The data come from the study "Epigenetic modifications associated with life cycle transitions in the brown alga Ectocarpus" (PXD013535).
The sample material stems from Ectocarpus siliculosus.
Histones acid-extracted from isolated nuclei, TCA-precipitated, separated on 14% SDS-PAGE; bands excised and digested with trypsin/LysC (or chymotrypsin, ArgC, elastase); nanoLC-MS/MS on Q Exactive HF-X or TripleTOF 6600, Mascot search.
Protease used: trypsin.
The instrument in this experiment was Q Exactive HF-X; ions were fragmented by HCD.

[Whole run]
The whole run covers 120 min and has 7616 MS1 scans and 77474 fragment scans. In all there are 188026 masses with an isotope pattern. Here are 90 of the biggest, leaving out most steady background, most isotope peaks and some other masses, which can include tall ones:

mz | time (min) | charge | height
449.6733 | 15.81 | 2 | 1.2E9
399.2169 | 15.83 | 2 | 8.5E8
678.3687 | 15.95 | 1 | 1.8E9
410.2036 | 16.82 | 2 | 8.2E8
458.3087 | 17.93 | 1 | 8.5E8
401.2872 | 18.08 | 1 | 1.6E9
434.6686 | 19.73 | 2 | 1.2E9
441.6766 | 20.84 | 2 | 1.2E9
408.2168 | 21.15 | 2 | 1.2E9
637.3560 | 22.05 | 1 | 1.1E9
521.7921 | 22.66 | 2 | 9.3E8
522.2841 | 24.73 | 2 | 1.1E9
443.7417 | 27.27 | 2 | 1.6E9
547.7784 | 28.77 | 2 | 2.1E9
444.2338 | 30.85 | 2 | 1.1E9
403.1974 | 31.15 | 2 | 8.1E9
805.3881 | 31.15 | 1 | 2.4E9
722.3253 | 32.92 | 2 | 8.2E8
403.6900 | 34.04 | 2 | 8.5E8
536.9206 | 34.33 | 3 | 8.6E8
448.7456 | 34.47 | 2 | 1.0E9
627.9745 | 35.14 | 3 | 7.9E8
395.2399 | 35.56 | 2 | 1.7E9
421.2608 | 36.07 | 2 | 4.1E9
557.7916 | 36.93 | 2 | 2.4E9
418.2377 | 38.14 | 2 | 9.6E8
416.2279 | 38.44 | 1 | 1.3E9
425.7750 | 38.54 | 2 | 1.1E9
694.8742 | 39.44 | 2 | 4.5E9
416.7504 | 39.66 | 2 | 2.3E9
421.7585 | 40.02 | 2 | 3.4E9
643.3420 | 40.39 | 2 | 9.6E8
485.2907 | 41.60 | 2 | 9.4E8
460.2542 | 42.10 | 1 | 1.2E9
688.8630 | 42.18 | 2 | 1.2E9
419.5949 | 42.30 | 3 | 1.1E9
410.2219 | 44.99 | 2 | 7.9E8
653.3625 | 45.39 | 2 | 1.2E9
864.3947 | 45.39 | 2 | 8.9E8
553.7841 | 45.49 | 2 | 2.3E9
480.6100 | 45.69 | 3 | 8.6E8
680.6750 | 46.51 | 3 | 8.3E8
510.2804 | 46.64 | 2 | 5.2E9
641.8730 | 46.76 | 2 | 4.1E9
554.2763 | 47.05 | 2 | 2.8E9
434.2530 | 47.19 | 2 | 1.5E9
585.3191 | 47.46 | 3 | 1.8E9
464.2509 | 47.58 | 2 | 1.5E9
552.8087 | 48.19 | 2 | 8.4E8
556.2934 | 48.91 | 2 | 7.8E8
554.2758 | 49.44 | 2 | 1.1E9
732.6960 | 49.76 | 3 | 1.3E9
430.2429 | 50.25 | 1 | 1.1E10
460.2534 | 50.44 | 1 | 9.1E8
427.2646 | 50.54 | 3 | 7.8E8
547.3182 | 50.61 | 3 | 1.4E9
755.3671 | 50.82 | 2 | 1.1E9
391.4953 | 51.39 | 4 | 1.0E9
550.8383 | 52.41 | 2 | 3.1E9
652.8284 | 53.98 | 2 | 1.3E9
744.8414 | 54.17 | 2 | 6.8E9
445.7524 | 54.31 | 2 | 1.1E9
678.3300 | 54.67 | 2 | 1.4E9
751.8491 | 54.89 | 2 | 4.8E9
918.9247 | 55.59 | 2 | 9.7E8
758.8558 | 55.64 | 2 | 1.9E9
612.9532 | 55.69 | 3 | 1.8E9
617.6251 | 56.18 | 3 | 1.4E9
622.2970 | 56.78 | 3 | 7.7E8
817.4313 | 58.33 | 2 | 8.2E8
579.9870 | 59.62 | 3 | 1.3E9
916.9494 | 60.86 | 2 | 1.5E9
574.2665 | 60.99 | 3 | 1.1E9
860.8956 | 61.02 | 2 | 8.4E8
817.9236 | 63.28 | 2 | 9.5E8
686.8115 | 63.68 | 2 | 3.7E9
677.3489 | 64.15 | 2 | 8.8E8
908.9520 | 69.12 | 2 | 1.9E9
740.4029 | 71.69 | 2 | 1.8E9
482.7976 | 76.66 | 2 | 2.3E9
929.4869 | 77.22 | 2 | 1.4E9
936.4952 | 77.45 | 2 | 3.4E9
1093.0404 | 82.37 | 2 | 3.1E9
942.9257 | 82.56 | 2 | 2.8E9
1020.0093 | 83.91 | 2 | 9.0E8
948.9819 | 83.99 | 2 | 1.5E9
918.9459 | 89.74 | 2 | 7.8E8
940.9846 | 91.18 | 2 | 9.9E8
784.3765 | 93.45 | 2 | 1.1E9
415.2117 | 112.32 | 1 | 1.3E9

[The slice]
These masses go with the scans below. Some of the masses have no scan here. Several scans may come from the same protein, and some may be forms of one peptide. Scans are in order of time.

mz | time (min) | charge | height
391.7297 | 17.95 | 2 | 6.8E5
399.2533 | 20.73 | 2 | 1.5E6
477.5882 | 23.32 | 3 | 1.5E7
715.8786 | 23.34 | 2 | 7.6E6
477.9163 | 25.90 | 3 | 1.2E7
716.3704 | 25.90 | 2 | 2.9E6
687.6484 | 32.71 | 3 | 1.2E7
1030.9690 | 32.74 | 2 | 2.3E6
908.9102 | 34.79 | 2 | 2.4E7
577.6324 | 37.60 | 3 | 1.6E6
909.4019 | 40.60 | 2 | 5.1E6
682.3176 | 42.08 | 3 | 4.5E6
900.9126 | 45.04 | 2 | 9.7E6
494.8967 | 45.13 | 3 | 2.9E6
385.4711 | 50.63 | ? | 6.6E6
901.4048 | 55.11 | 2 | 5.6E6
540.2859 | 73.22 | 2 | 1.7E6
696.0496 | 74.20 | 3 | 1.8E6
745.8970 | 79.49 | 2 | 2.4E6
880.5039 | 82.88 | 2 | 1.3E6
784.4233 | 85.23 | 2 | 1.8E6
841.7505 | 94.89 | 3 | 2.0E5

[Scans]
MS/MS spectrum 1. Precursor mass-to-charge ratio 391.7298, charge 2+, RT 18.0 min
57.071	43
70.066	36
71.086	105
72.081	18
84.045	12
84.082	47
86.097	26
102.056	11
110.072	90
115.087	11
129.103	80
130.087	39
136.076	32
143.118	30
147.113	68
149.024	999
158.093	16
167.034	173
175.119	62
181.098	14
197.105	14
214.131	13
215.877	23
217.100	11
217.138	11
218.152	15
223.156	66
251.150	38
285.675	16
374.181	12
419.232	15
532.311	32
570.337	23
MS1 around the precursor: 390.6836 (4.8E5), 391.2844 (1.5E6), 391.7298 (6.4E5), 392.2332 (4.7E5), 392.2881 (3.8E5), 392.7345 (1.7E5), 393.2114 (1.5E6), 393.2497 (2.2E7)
Peak identities:
147.113 y1
218.152 y2
419.232 y4
532.311 y5
251.150 b2
129.103 y1-H2O
130.087 y1-NH3
223.156 a2
84.082 imm. K-NH3
86.097 imm. L/I
110.072 imm. H
Interpretation: HIISNAK
Probability correct: 98%
Alternatives: none
Source protein: Fimbrin (FIM1, D8LBI9)

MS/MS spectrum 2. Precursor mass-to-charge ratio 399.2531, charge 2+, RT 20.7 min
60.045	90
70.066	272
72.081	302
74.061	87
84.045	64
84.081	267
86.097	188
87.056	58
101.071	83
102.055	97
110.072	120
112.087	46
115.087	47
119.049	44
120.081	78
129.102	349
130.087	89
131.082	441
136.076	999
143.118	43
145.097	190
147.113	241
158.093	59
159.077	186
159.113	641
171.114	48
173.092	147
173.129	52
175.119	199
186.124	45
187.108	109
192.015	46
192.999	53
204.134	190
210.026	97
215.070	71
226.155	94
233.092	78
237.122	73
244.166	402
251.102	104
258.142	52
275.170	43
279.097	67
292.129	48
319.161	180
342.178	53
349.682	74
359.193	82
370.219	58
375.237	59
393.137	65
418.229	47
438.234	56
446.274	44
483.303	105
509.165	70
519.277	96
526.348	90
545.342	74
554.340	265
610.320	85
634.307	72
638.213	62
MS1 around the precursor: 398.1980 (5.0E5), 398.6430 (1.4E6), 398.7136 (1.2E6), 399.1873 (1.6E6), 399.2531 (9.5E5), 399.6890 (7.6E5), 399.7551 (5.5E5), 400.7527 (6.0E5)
Peak identities:
147.113 y1
244.166 y2
370.219 b3
483.303 b4
554.340 b5
129.102 y1-H2O
130.087 y1-NH3
226.155 y2-H2O
526.348 a5
70.066 imm. P
72.081 imm. V
84.081 imm. K-NH3
86.097 imm. L/I
87.056 imm. N
112.087 imm. R-NH3
Interpretation: RVNIAPK
Probability correct: 55%
Alternatives: none
Source protein: Fimbrin (FIM1, D8LBI9), if the peptide is right

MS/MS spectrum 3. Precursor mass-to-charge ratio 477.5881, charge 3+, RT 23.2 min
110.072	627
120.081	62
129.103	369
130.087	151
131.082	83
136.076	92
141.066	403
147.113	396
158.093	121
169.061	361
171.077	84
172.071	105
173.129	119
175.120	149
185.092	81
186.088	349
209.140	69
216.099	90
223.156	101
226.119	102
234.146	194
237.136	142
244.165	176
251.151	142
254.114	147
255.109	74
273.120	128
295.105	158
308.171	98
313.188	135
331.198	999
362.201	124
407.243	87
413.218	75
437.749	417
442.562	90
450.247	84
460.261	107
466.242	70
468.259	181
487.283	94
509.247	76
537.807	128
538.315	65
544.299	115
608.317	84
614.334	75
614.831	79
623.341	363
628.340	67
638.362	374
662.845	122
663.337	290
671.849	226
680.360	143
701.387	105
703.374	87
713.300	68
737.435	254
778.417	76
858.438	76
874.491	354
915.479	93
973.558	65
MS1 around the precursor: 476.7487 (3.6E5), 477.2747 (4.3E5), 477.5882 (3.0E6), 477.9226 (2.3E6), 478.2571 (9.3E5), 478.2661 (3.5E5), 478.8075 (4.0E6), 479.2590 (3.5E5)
Peak identities:
147.113 y1
234.146 y2
331.198 y3
468.259 y4
638.362 y6
737.435 y7
874.491 y8
437.749 y8^2+
973.558 y9
487.283 y9^2+
537.807 y10^2+
623.341 y12^2+
680.360 y13^2+
186.088 b2
129.103 y1-H2O
130.087 y1-NH3
313.188 y3-H2O
450.247 y4-H2O
226.119 y4-NH3^2+
614.334 y12-H2O^2+
614.831 y12-NH3^2+
671.849 y13-NH3^2+
169.061 b2-NH3
158.093 a2
172.071 int. NG
185.092 int. PS
209.140 int. VH-CO
216.099 int. NT
223.156 int. IH-CO
237.136 int. VH
251.151 int. IH
255.109 int. GNT-H2O
273.120 int. GNT
308.171 int. GIH
407.243 int. HVGI
110.072 imm. H
Interpretation: ANGNTVHVGIHPSK
Probability correct: 99%
Alternatives: none
Source protein: 50S ribosomal protein L24, chloroplastic (Esi_0091_0005, D7G8N0)

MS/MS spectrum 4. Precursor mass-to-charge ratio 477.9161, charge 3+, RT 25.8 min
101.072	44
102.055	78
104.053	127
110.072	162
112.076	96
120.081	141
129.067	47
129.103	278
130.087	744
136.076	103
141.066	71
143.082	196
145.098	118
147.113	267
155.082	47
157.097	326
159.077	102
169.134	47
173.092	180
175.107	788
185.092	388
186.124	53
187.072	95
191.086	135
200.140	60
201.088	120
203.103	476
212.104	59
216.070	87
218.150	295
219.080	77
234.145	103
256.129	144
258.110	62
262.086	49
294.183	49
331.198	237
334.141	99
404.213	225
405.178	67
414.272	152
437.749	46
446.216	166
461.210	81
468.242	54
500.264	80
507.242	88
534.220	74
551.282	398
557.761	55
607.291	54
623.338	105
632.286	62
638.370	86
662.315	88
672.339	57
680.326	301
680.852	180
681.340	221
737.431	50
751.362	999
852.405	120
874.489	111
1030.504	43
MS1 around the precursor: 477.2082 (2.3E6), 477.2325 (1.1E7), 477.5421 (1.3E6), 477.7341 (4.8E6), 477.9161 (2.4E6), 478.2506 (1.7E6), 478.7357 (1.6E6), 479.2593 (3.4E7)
Relative to scan 3, the neutral mass is about 0.98 Da heavier. The peaks in common include scan 3's y1, y2, y3, y7, y8, y8^2+ and y12^2+. Shifted by that mass, divided by the ion's charge: that scan's b2 to 187.072, y13^2+ to 680.852.
Peak identities:
147.113 y1
234.145 y2
331.198 y3
737.431 y7
874.489 y8
437.749 y8^2+
623.338 y12^2+
680.852 y13^2+
187.072 b2
551.282 b11^2+
129.103 y1-H2O
130.087 y1-NH3
157.097 y3-H2O^2+
672.339 y13-NH3^2+
159.077 a2
110.072 imm. H
Interpretation: AN(deam)GNTVHVGIHPSK
Probability correct: 99%
Alternatives: none
Source protein: 50S ribosomal protein L24, chloroplastic (Esi_0091_0005, D7G8N0)

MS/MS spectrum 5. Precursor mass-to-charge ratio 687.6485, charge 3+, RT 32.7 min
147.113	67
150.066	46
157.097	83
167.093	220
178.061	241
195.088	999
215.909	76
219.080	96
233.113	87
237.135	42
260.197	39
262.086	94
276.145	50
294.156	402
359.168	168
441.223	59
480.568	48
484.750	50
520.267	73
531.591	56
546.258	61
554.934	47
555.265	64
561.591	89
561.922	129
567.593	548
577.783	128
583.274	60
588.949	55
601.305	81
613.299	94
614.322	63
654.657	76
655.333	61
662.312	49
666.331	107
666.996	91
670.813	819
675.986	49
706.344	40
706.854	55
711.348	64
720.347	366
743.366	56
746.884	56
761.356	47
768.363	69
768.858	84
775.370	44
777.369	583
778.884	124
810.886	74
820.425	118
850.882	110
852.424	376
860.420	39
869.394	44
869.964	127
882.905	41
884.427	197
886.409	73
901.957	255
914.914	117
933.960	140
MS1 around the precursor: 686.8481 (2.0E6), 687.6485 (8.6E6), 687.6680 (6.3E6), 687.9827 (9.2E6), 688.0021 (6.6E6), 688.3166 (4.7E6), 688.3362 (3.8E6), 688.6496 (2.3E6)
Peak identities:
233.113 y2
359.168 b3
601.305 b6
484.750 b11^2+
520.267 b12^2+
577.783 b13^2+
613.299 b14^2+
670.813 b15^2+
720.347 b16^2+
777.369 b17^2+
850.882 b18^2+
886.409 b19^2+
914.914 b20^2+
711.348 b16-H2O^2+
768.363 b17-H2O^2+
768.858 b17-NH3^2+
Interpretation: SRN(deam)GGKPAAGAADADVNM(ox)AGVD
Probability correct: 95%
Alternatives: none
Source protein: 50S ribosomal protein L24, chloroplastic (Esi_0091_0005, D7G8N0)

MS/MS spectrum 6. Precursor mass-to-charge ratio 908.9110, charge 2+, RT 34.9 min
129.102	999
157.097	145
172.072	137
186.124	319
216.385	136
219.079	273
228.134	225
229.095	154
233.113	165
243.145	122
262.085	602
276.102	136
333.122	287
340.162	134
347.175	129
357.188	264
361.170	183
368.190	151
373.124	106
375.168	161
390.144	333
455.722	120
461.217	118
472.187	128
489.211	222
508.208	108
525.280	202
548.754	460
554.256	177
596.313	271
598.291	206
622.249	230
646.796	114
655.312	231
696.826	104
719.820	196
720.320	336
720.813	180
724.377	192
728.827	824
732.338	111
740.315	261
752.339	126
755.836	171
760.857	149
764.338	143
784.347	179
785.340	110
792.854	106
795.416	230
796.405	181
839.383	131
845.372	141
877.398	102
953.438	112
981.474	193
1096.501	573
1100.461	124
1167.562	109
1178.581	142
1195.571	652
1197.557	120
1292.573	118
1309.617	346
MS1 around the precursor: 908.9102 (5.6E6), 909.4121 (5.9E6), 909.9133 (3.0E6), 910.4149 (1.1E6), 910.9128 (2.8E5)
Against scan 5, this peptide measures about 244.12 Da lighter. Recurring here: that scan's y2. Shifted by that mass, divided by the ion's charge: scan 5's b6 to 357.188 (b4 here), b13^2+ to 455.722 (b11^2+ here), b15^2+ to 548.754 (b13^2+ here), b16^2+ to 598.291 (b14^2+ here), b17^2+ to 655.312 (b15^2+ here).
Peak identities:
233.113 y2
361.170 y4
508.208 y5
622.249 y6
172.072 b2
229.095 b3
357.188 b4
525.280 b6
596.313 b7
724.377 b9
795.416 b10
455.722 b11^2+
981.474 b12
1096.501 b13
548.754 b13^2+
1195.571 b14
598.291 b14^2+
1309.617 b15
655.312 b15^2+
728.827 b16^2+
764.338 b17^2+
792.854 b18^2+
340.162 b4-NH3
1292.573 b15-NH3
646.796 b15-NH3^2+
719.820 b16-H2O^2+
720.320 b16-NH3^2+
755.836 b17-NH3^2+
784.347 b18-NH3^2+
129.102 int. GV-CO
157.097 int. GV
186.124 int. GK
219.079 int. M(ox)A
228.134 int. AGV
243.145 int. GGK
262.085 int. NM(ox)
276.102 int. M(ox)AG
333.122 int. NM(ox)A
368.190 int. PAAGA
375.168 int. M(ox)AGV
390.144 int. NM(ox)AG
Interpretation: NGGKPAAGAADADVNM(ox)AGVD
Probability correct: 99%
Alternatives: none
Source protein: 50S ribosomal protein L24, chloroplastic (Esi_0091_0005, D7G8N0)

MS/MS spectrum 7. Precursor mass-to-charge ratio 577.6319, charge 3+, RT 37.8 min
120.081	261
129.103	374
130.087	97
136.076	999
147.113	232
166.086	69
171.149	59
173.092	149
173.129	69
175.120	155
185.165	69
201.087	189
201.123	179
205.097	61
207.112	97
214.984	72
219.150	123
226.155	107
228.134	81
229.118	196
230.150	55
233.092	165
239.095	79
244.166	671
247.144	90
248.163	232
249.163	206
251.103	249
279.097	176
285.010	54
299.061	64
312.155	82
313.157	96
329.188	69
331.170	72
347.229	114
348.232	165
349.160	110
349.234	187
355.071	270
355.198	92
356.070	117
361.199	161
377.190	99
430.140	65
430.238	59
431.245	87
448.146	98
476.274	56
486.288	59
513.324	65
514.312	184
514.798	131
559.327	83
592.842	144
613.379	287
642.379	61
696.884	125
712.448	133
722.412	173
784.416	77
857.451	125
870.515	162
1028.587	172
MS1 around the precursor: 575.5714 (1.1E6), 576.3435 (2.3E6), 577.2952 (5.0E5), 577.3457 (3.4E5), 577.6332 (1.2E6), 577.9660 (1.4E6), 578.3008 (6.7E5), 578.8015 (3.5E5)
Peak identities: -
Interpretation: unknown

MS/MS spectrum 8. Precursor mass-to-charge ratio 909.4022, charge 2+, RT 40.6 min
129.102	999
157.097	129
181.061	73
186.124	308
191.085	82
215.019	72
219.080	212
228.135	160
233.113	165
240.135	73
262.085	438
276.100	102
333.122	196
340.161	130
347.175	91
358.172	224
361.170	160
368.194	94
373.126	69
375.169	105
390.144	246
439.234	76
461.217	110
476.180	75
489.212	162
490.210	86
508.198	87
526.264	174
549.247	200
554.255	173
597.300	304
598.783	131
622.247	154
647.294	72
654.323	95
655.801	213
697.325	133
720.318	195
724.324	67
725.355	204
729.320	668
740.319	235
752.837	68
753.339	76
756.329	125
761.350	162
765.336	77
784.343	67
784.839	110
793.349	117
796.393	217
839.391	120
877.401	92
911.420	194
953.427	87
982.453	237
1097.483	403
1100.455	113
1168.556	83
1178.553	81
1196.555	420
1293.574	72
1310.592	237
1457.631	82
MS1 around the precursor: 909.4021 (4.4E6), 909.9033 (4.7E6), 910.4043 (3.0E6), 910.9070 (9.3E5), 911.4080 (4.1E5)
Relative to scan 6, this peptide measures about 0.98 Da heavier. Recurring here: scan 6's y2, y4 and y6. Shifted by that mass: that scan's b4 to 358.172, b6 to 526.264, b7 to 597.300, b9 to 725.355, b10 to 796.393.
Peak identities:
233.113 y2
361.170 y4
622.247 y6
358.172 b4
526.264 b6
597.300 b7
654.323 b8
725.355 b9
796.393 b10
911.420 b11
982.453 b12
1097.483 b13
549.247 b13^2+
1196.555 b14
598.783 b14^2+
1310.592 b15
655.801 b15^2+
1457.631 b16
729.320 b16^2+
793.349 b18^2+
340.161 b4-H2O
1178.553 b14-H2O
1293.574 b15-NH3
647.294 b15-NH3^2+
720.318 b16-H2O^2+
756.329 b17-NH3^2+
784.343 b18-H2O^2+
784.839 b18-NH3^2+
1168.556 a14
877.401 parent-CH4SO^2+
129.102 int. GV-CO
157.097 int. GV
186.124 int. GK
191.085 int. M(ox)A-CO
219.080 int. M(ox)A
228.135 int. AGV
240.135 int. PAA
262.085 int. NM(ox)
276.100 int. M(ox)AG
333.122 int. NM(ox)A
368.194 int. PAAGA
375.169 int. M(ox)AGV
390.144 int. NM(ox)AG
476.180 int. DVNM(ox)
Interpretation: N(deam)GGKPAAGAADADVNM(ox)AGVD
Probability correct: 98%
Alternatives: none
Source protein: 50S ribosomal protein L24, chloroplastic (Esi_0091_0005, D7G8N0)

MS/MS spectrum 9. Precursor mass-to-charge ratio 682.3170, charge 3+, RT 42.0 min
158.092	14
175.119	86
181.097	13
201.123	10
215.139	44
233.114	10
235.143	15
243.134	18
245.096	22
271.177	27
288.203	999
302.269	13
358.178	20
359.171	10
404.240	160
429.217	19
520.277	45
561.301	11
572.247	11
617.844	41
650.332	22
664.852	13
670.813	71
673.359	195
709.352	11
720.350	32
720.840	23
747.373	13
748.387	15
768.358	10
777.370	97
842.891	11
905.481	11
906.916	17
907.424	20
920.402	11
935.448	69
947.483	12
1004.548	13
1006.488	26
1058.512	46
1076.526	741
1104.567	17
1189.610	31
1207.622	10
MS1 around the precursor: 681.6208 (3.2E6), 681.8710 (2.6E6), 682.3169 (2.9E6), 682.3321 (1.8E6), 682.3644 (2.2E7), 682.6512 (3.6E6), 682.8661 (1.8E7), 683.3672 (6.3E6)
Relative to scan 5, this peptide measures about 15.99 Da lighter. Shared peaks include that scan's b3, b12^2+, b15^2+, b16^2+, b17^2+ and y2. Moved by the same mass, divided by the ion's charge: scan 5's b18^2+ to 842.891, b20^2+ to 906.916.
Peak identities:
233.114 y2
359.171 b3
520.277 b12^2+
670.813 b15^2+
720.350 b16^2+
777.370 b17^2+
842.891 b18^2+
906.916 b20^2+
768.358 b17-H2O^2+
907.424 b20^2+ iso1
Interpretation: SRN(deam)GGKPAAGAADADVNMAGVD
Probability correct: 80%
Alternatives: none
Source protein: 50S ribosomal protein L24, chloroplastic (Esi_0091_0005, D7G8N0), if the peptide is right

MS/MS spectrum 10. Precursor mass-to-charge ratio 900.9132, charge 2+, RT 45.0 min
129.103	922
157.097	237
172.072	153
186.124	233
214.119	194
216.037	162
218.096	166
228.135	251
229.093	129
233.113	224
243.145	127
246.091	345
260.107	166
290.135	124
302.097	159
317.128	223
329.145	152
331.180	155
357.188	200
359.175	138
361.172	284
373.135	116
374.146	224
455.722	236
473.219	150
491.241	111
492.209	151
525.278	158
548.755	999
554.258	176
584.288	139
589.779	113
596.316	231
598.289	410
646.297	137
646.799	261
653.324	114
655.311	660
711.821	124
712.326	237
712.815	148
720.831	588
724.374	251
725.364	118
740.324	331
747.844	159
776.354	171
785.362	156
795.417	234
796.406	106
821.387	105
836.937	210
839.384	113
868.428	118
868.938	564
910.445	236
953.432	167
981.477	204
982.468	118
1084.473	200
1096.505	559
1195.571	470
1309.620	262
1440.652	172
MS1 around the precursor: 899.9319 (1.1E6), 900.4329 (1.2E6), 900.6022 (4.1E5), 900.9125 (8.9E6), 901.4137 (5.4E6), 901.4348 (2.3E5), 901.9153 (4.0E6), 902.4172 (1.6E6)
Relative to scan 6, the neutral mass is about 16.00 Da lighter. Recurring here: that scan's b13, b13^2+, b14, b14^2+, b15, b15^2+, y2 and y4. Moved by the same mass, divided by the ion's charge: scan 6's b16^2+ to 720.831, y5 to 492.209.
Peak identities:
233.113 y2
290.135 y3
361.172 y4
492.209 y5
172.072 b2
229.093 b3
357.188 b4
525.278 b6
596.316 b7
724.374 b9
795.417 b10
910.445 b11
455.722 b11^2+
981.477 b12
491.241 b12^2+
1096.505 b13
548.755 b13^2+
1195.571 b14
598.289 b14^2+
1309.620 b15
655.311 b15^2+
1440.652 b16
720.831 b16^2+
589.779 b14-NH3^2+
646.799 b15-NH3^2+
711.821 b16-H2O^2+
776.354 b18-NH3^2+
129.103 int. GV-CO
157.097 int. GV
186.124 int. GK
214.119 int. VN
218.096 int. NM-CO
228.135 int. AGV
243.145 int. GGK
246.091 int. NM
260.107 int. MAG
302.097 int. DAD
317.128 int. NMA
329.145 int. DVN
359.175 int. MAGV
373.135 int. ADAD
Interpretation: NGGKPAAGAADADVNMAGVD
Probability correct: 99%
Alternatives: none
Source protein: 50S ribosomal protein L24, chloroplastic (Esi_0091_0005, D7G8N0)

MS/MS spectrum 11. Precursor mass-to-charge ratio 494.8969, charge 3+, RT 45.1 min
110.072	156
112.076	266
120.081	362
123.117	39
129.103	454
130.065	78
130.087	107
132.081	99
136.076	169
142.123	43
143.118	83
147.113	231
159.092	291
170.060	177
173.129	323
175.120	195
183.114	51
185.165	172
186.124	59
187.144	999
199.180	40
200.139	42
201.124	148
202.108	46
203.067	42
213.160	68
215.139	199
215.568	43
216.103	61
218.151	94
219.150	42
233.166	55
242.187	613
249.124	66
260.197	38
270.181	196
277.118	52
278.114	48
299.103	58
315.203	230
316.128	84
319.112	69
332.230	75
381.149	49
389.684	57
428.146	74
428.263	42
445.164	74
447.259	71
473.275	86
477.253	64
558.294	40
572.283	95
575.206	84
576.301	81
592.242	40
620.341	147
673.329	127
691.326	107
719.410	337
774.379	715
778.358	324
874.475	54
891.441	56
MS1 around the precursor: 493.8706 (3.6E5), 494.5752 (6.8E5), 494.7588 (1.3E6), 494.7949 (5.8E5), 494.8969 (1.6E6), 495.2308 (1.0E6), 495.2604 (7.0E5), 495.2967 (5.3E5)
Peak identities:
147.113 y1
332.230 y3
447.259 y4
576.301 y5
691.326 y6
778.358 y7
389.684 y7^2+
891.441 y8
316.128 b2
592.242 b4
129.103 y1-H2O
130.087 y1-NH3
315.203 y3-NH3
558.294 y5-H2O
120.081 imm. F
159.092 imm. W
Interpretation: WEEFISDEDGKK
Probability correct: 99%
Alternatives: none
Source protein: Uncharacterized protein (Esi_0036_0145, D8LLF8)

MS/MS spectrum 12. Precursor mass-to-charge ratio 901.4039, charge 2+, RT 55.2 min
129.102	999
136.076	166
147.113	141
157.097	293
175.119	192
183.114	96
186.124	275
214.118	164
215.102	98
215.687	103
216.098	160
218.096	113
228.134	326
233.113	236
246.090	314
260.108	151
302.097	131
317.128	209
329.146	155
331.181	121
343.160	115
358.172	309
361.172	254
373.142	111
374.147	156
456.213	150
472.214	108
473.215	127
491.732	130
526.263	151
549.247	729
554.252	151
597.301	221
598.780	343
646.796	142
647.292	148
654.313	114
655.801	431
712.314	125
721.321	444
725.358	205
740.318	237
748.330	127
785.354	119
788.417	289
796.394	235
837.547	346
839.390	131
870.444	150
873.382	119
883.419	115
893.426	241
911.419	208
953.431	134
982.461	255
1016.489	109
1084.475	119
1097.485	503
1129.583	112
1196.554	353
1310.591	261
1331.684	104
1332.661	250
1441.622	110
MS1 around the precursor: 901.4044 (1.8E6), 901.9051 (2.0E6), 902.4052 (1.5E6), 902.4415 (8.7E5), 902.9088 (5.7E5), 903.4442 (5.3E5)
Relative to scan 10, the neutral mass is about 0.98 Da heavier. Recurring here: that scan's y2 and y4. Shifted by that mass: that scan's b4 to 358.172, b6 to 526.263, b7 to 597.301, b9 to 725.358, b10 to 796.394.
Peak identities:
233.113 y2
361.172 y4
358.172 b4
526.263 b6
597.301 b7
654.313 b8
725.358 b9
796.394 b10
911.419 b11
456.213 b11^2+
982.461 b12
491.732 b12^2+
1097.485 b13
549.247 b13^2+
1196.554 b14
598.780 b14^2+
1310.591 b15
655.801 b15^2+
1441.622 b16
721.321 b16^2+
785.354 b18^2+
215.102 y2-H2O
343.160 y4-H2O
873.382 y9-H2O
646.796 b15-H2O^2+
647.292 b15-NH3^2+
712.314 b16-H2O^2+
748.330 b17-NH3^2+
129.102 int. GV-CO
157.097 int. GV
186.124 int. GK
214.118 int. VN
218.096 int. NM-CO
228.134 int. AGV
246.090 int. NM
260.108 int. MAG
302.097 int. DAD
317.128 int. NMA
329.146 int. DVN
374.147 int. NMAG
Interpretation: N(deam)GGKPAAGAADADVNMAGVD
Probability correct: 95%
Alternatives: none
Source protein: 50S ribosomal protein L24, chloroplastic (Esi_0091_0005, D7G8N0)

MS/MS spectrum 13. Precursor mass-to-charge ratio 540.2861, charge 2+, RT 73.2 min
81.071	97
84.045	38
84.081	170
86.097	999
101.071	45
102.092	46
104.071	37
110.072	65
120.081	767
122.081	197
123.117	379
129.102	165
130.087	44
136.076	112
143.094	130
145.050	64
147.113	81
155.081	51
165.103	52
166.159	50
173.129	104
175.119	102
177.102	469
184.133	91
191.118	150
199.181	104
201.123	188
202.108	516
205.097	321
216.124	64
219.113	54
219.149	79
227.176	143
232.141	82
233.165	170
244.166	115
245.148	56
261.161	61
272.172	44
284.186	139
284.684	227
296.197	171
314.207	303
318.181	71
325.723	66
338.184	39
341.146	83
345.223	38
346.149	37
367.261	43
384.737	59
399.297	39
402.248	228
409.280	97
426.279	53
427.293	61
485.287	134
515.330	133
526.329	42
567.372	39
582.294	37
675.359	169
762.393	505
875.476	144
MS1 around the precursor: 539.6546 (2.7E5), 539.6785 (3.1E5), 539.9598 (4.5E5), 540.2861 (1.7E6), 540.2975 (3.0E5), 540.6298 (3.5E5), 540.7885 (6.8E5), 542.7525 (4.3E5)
Peak identities:
175.119 y1
232.141 y2
345.223 y3
402.248 y4
515.330 y5
675.359 y6
338.184 y6^2+
762.393 y7
875.476 y8
205.097 b2
318.181 b3
177.102 a2
173.129 int. LS-CO
201.123 int. LS
233.165 int. FL-CO
261.161 int. FL
86.097 imm. L/I
120.081 imm. F
Interpretation: GFLSC(cam)LGLGR
Probability correct: 99%
Alternatives: none
Source protein: Uncharacterized protein (Esi_0036_0145, D8LLF8)

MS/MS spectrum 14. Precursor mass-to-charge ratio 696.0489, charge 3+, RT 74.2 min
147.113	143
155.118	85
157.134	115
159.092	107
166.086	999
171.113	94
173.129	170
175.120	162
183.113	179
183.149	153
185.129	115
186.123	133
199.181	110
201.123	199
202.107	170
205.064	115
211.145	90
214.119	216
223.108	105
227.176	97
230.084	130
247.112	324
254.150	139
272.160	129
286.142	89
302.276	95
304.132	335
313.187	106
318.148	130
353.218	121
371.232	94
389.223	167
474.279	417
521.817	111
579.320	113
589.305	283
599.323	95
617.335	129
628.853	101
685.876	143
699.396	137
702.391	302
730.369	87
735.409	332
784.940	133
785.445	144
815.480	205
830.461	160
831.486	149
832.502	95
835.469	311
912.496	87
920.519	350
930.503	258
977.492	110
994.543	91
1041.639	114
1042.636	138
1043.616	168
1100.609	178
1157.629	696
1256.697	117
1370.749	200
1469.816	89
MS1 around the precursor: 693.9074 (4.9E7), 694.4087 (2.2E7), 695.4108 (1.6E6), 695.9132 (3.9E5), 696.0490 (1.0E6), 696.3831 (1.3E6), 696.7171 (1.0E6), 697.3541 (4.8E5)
Peak identities:
147.113 y1
474.279 y4
589.305 y5
702.391 y6
815.480 y7
930.503 y8
1100.609 y10
1157.629 y11
579.320 y11^2+
1256.697 y12
628.853 y12^2+
1370.749 y13
685.876 y13^2+
1469.816 y14
735.409 y14^2+
784.940 y15^2+
835.469 y16^2+
920.519 y18^2+
247.112 b2
304.132 b3
617.335 b6
183.113 b2-CH4SO
353.218 b4-CH4SO
599.323 b6-H2O
912.496 b9-NH3
171.113 int. GL
173.129 int. TV-CO
186.123 int. VN-CO
199.181 int. II-CO
201.123 int. TV
205.064 int. M(ox)G
214.119 int. VN
227.176 int. II
254.150 int. GLT-H2O
272.160 int. GLT
286.142 int. GLD
313.187 int. VVN
318.148 int. M(ox)GL
371.232 int. GLTV
785.445 y15^2+ iso1
Interpretation: VM(ox)GLTVVNVGGLDIIDGNRK
Probability correct: 99%
Alternatives: none
Source protein: Fimbrin (FIM1, D8LBI9)

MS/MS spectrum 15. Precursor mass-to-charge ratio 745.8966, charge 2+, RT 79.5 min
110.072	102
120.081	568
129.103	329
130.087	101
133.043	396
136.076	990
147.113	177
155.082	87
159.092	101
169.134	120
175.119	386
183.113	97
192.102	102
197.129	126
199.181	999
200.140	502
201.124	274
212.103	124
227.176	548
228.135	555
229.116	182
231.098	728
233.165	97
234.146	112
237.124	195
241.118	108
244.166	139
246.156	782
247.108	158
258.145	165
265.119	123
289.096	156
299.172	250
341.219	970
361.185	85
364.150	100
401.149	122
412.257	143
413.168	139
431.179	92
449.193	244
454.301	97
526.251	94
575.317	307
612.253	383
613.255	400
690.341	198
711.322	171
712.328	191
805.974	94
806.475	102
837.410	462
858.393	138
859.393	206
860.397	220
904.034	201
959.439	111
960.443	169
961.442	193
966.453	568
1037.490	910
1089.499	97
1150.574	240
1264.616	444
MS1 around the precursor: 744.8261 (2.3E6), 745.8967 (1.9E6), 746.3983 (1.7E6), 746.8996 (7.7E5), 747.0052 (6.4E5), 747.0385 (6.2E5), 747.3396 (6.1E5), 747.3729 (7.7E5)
Peak identities:
175.119 y1
246.156 y2
361.185 y3
575.317 y5
690.341 y6
837.410 y7
966.453 y8
1037.490 y9
1150.574 y10
1264.616 y11
227.176 b2
341.219 b3
454.301 b4
199.181 a2
200.140 int. IN-CO
201.124 int. ID-CO
228.135 int. IN
229.116 int. ID
299.172 int. NLA
364.150 int. FDT
412.257 int. INLA
120.081 imm. F
Interpretation: LINLAEFDTIDAR
Probability correct: 99%
Alternatives: none
Source protein: Fimbrin (FIM1, D8LBI9)

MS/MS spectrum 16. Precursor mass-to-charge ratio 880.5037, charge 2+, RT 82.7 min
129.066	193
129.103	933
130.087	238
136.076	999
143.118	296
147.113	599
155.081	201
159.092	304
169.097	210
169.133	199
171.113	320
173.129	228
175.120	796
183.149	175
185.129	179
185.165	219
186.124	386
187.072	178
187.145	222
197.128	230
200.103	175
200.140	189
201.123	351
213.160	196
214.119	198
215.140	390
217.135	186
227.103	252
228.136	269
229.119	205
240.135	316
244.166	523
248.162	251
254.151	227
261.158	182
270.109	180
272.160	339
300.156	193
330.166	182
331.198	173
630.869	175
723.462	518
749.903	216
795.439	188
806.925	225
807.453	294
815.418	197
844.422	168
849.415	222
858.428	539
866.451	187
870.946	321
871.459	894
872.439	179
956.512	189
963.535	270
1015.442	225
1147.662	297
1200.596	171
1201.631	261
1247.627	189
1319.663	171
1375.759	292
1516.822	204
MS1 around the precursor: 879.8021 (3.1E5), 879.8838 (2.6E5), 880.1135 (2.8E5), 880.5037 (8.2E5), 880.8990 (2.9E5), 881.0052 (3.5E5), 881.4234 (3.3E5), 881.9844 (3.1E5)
Peak identities: -
Interpretation: no peptide assigned

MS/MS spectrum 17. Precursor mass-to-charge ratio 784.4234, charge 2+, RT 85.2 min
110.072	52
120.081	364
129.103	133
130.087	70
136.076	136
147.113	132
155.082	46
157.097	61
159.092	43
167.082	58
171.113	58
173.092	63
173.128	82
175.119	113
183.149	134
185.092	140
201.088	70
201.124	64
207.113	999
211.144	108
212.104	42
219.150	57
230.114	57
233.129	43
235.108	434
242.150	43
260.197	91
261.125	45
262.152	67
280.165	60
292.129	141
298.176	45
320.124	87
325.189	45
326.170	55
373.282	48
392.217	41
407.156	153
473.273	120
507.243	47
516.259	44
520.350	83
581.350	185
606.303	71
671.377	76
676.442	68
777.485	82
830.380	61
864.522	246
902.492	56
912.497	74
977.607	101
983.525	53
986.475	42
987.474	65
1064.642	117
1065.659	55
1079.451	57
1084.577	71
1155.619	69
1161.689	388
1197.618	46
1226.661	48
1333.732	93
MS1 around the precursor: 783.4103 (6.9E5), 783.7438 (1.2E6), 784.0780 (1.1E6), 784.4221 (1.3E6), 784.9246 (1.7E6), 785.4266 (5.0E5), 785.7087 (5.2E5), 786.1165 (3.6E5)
Peak identities:
147.113 y1
260.197 y2
373.282 y3
520.350 y4
676.442 y6
777.485 y7
864.522 y8
977.607 y9
1064.642 y10
1161.689 y11
581.350 y11^2+
1333.732 y13
235.108 b2
292.129 b3
407.156 b4
129.103 y1-H2O
130.087 y1-NH3
207.113 a2
157.097 int. GV
167.082 int. PS-H2O
173.128 int. SL-CO
185.092 int. PS
201.124 int. SL
280.165 int. PSL-H2O
298.176 int. PSL
320.124 int. FGD
120.081 imm. F
Interpretation: SFGDPSLSTGVFLLK
Probability correct: 99%
Alternatives: none
Source protein: Fimbrin (FIM1, D8LBI9)

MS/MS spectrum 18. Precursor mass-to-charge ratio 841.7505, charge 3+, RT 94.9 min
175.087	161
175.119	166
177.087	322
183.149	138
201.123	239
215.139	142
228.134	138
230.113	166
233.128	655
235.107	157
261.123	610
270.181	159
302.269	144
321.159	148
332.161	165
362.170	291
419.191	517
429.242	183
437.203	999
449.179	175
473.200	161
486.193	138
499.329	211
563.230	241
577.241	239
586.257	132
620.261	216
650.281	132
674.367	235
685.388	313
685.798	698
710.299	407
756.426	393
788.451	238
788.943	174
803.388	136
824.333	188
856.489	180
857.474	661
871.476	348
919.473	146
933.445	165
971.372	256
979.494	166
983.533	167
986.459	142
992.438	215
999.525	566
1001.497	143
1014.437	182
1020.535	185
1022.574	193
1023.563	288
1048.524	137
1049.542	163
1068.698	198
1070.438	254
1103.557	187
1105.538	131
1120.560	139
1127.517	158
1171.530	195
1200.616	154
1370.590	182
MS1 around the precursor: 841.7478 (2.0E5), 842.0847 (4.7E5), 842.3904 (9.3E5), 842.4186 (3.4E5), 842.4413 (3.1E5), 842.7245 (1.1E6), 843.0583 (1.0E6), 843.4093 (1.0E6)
Peak identities: -
Interpretation: no confident match

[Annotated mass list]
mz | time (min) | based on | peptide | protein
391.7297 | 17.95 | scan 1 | HIISNAK | FIM1
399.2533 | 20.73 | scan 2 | RVNIAPK (uncertain) | FIM1, if the peptide is right
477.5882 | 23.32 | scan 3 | ANGNTVHVGIHPSK | 50S ribosomal protein L24, chloroplastic (D7G8N0)
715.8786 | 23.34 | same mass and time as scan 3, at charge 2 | ANGNTVHVGIHPSK | 50S ribosomal protein L24, chloroplastic (D7G8N0)
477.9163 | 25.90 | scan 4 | AN(deam)GNTVHVGIHPSK | 50S ribosomal protein L24, chloroplastic (D7G8N0)
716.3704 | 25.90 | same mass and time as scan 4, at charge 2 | AN(deam)GNTVHVGIHPSK | 50S ribosomal protein L24, chloroplastic (D7G8N0)
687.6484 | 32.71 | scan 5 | SRN(deam)GGKPAAGAADADVNM(ox)AGVD | 50S ribosomal protein L24, chloroplastic (D7G8N0)
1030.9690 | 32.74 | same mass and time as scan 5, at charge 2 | SRN(deam)GGKPAAGAADADVNM(ox)AGVD | 50S ribosomal protein L24, chloroplastic (D7G8N0)
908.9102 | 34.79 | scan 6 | NGGKPAAGAADADVNM(ox)AGVD | 50S ribosomal protein L24, chloroplastic (D7G8N0)
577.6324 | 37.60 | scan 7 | unknown | -
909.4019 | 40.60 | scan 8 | N(deam)GGKPAAGAADADVNM(ox)AGVD | 50S ribosomal protein L24, chloroplastic (D7G8N0)
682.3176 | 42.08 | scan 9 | SRN(deam)GGKPAAGAADADVNMAGVD (uncertain) | 50S ribosomal protein L24, chloroplastic (D7G8N0), if the peptide is right
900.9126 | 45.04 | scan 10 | NGGKPAAGAADADVNMAGVD | 50S ribosomal protein L24, chloroplastic (D7G8N0)
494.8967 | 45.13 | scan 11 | WEEFISDEDGKK | Uncharacterized protein (D8LLF8)
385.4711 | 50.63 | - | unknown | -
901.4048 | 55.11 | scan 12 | N(deam)GGKPAAGAADADVNMAGVD | 50S ribosomal protein L24, chloroplastic (D7G8N0)
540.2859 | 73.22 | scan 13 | GFLSC(cam)LGLGR | Uncharacterized protein (D8LLF8)
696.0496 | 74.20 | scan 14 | VM(ox)GLTVVNVGGLDIIDGNRK | FIM1
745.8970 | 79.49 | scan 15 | LINLAEFDTIDAR | FIM1
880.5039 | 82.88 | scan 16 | unknown | -
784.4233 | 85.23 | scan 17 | SFGDPSLSTGVFLLK | FIM1
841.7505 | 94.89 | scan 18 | unknown | -

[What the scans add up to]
- Scans 1, 14, 15 and 17: 4 peptides of Fimbrin (FIM1, D8LBI9). These scans cover residues 167-179, 394-400, 535-554 and 602-616 of its 892 residues. Scan 2 may belong here too.
- Scans 3, 4, 5, 6, 8, 10 and 12: 3 peptides of 50S ribosomal protein L24, chloroplastic (Esi_0091_0005, D7G8N0). These scans cover residues 115-128 and 150-171 of its 171 residues. Scan 9 may belong here too.
- Scans 11 and 13: 2 peptides of Uncharacterized protein (Esi_0036_0145, D8LLF8). These scans cover residues 2-11 and 135-146 of its 163 residues.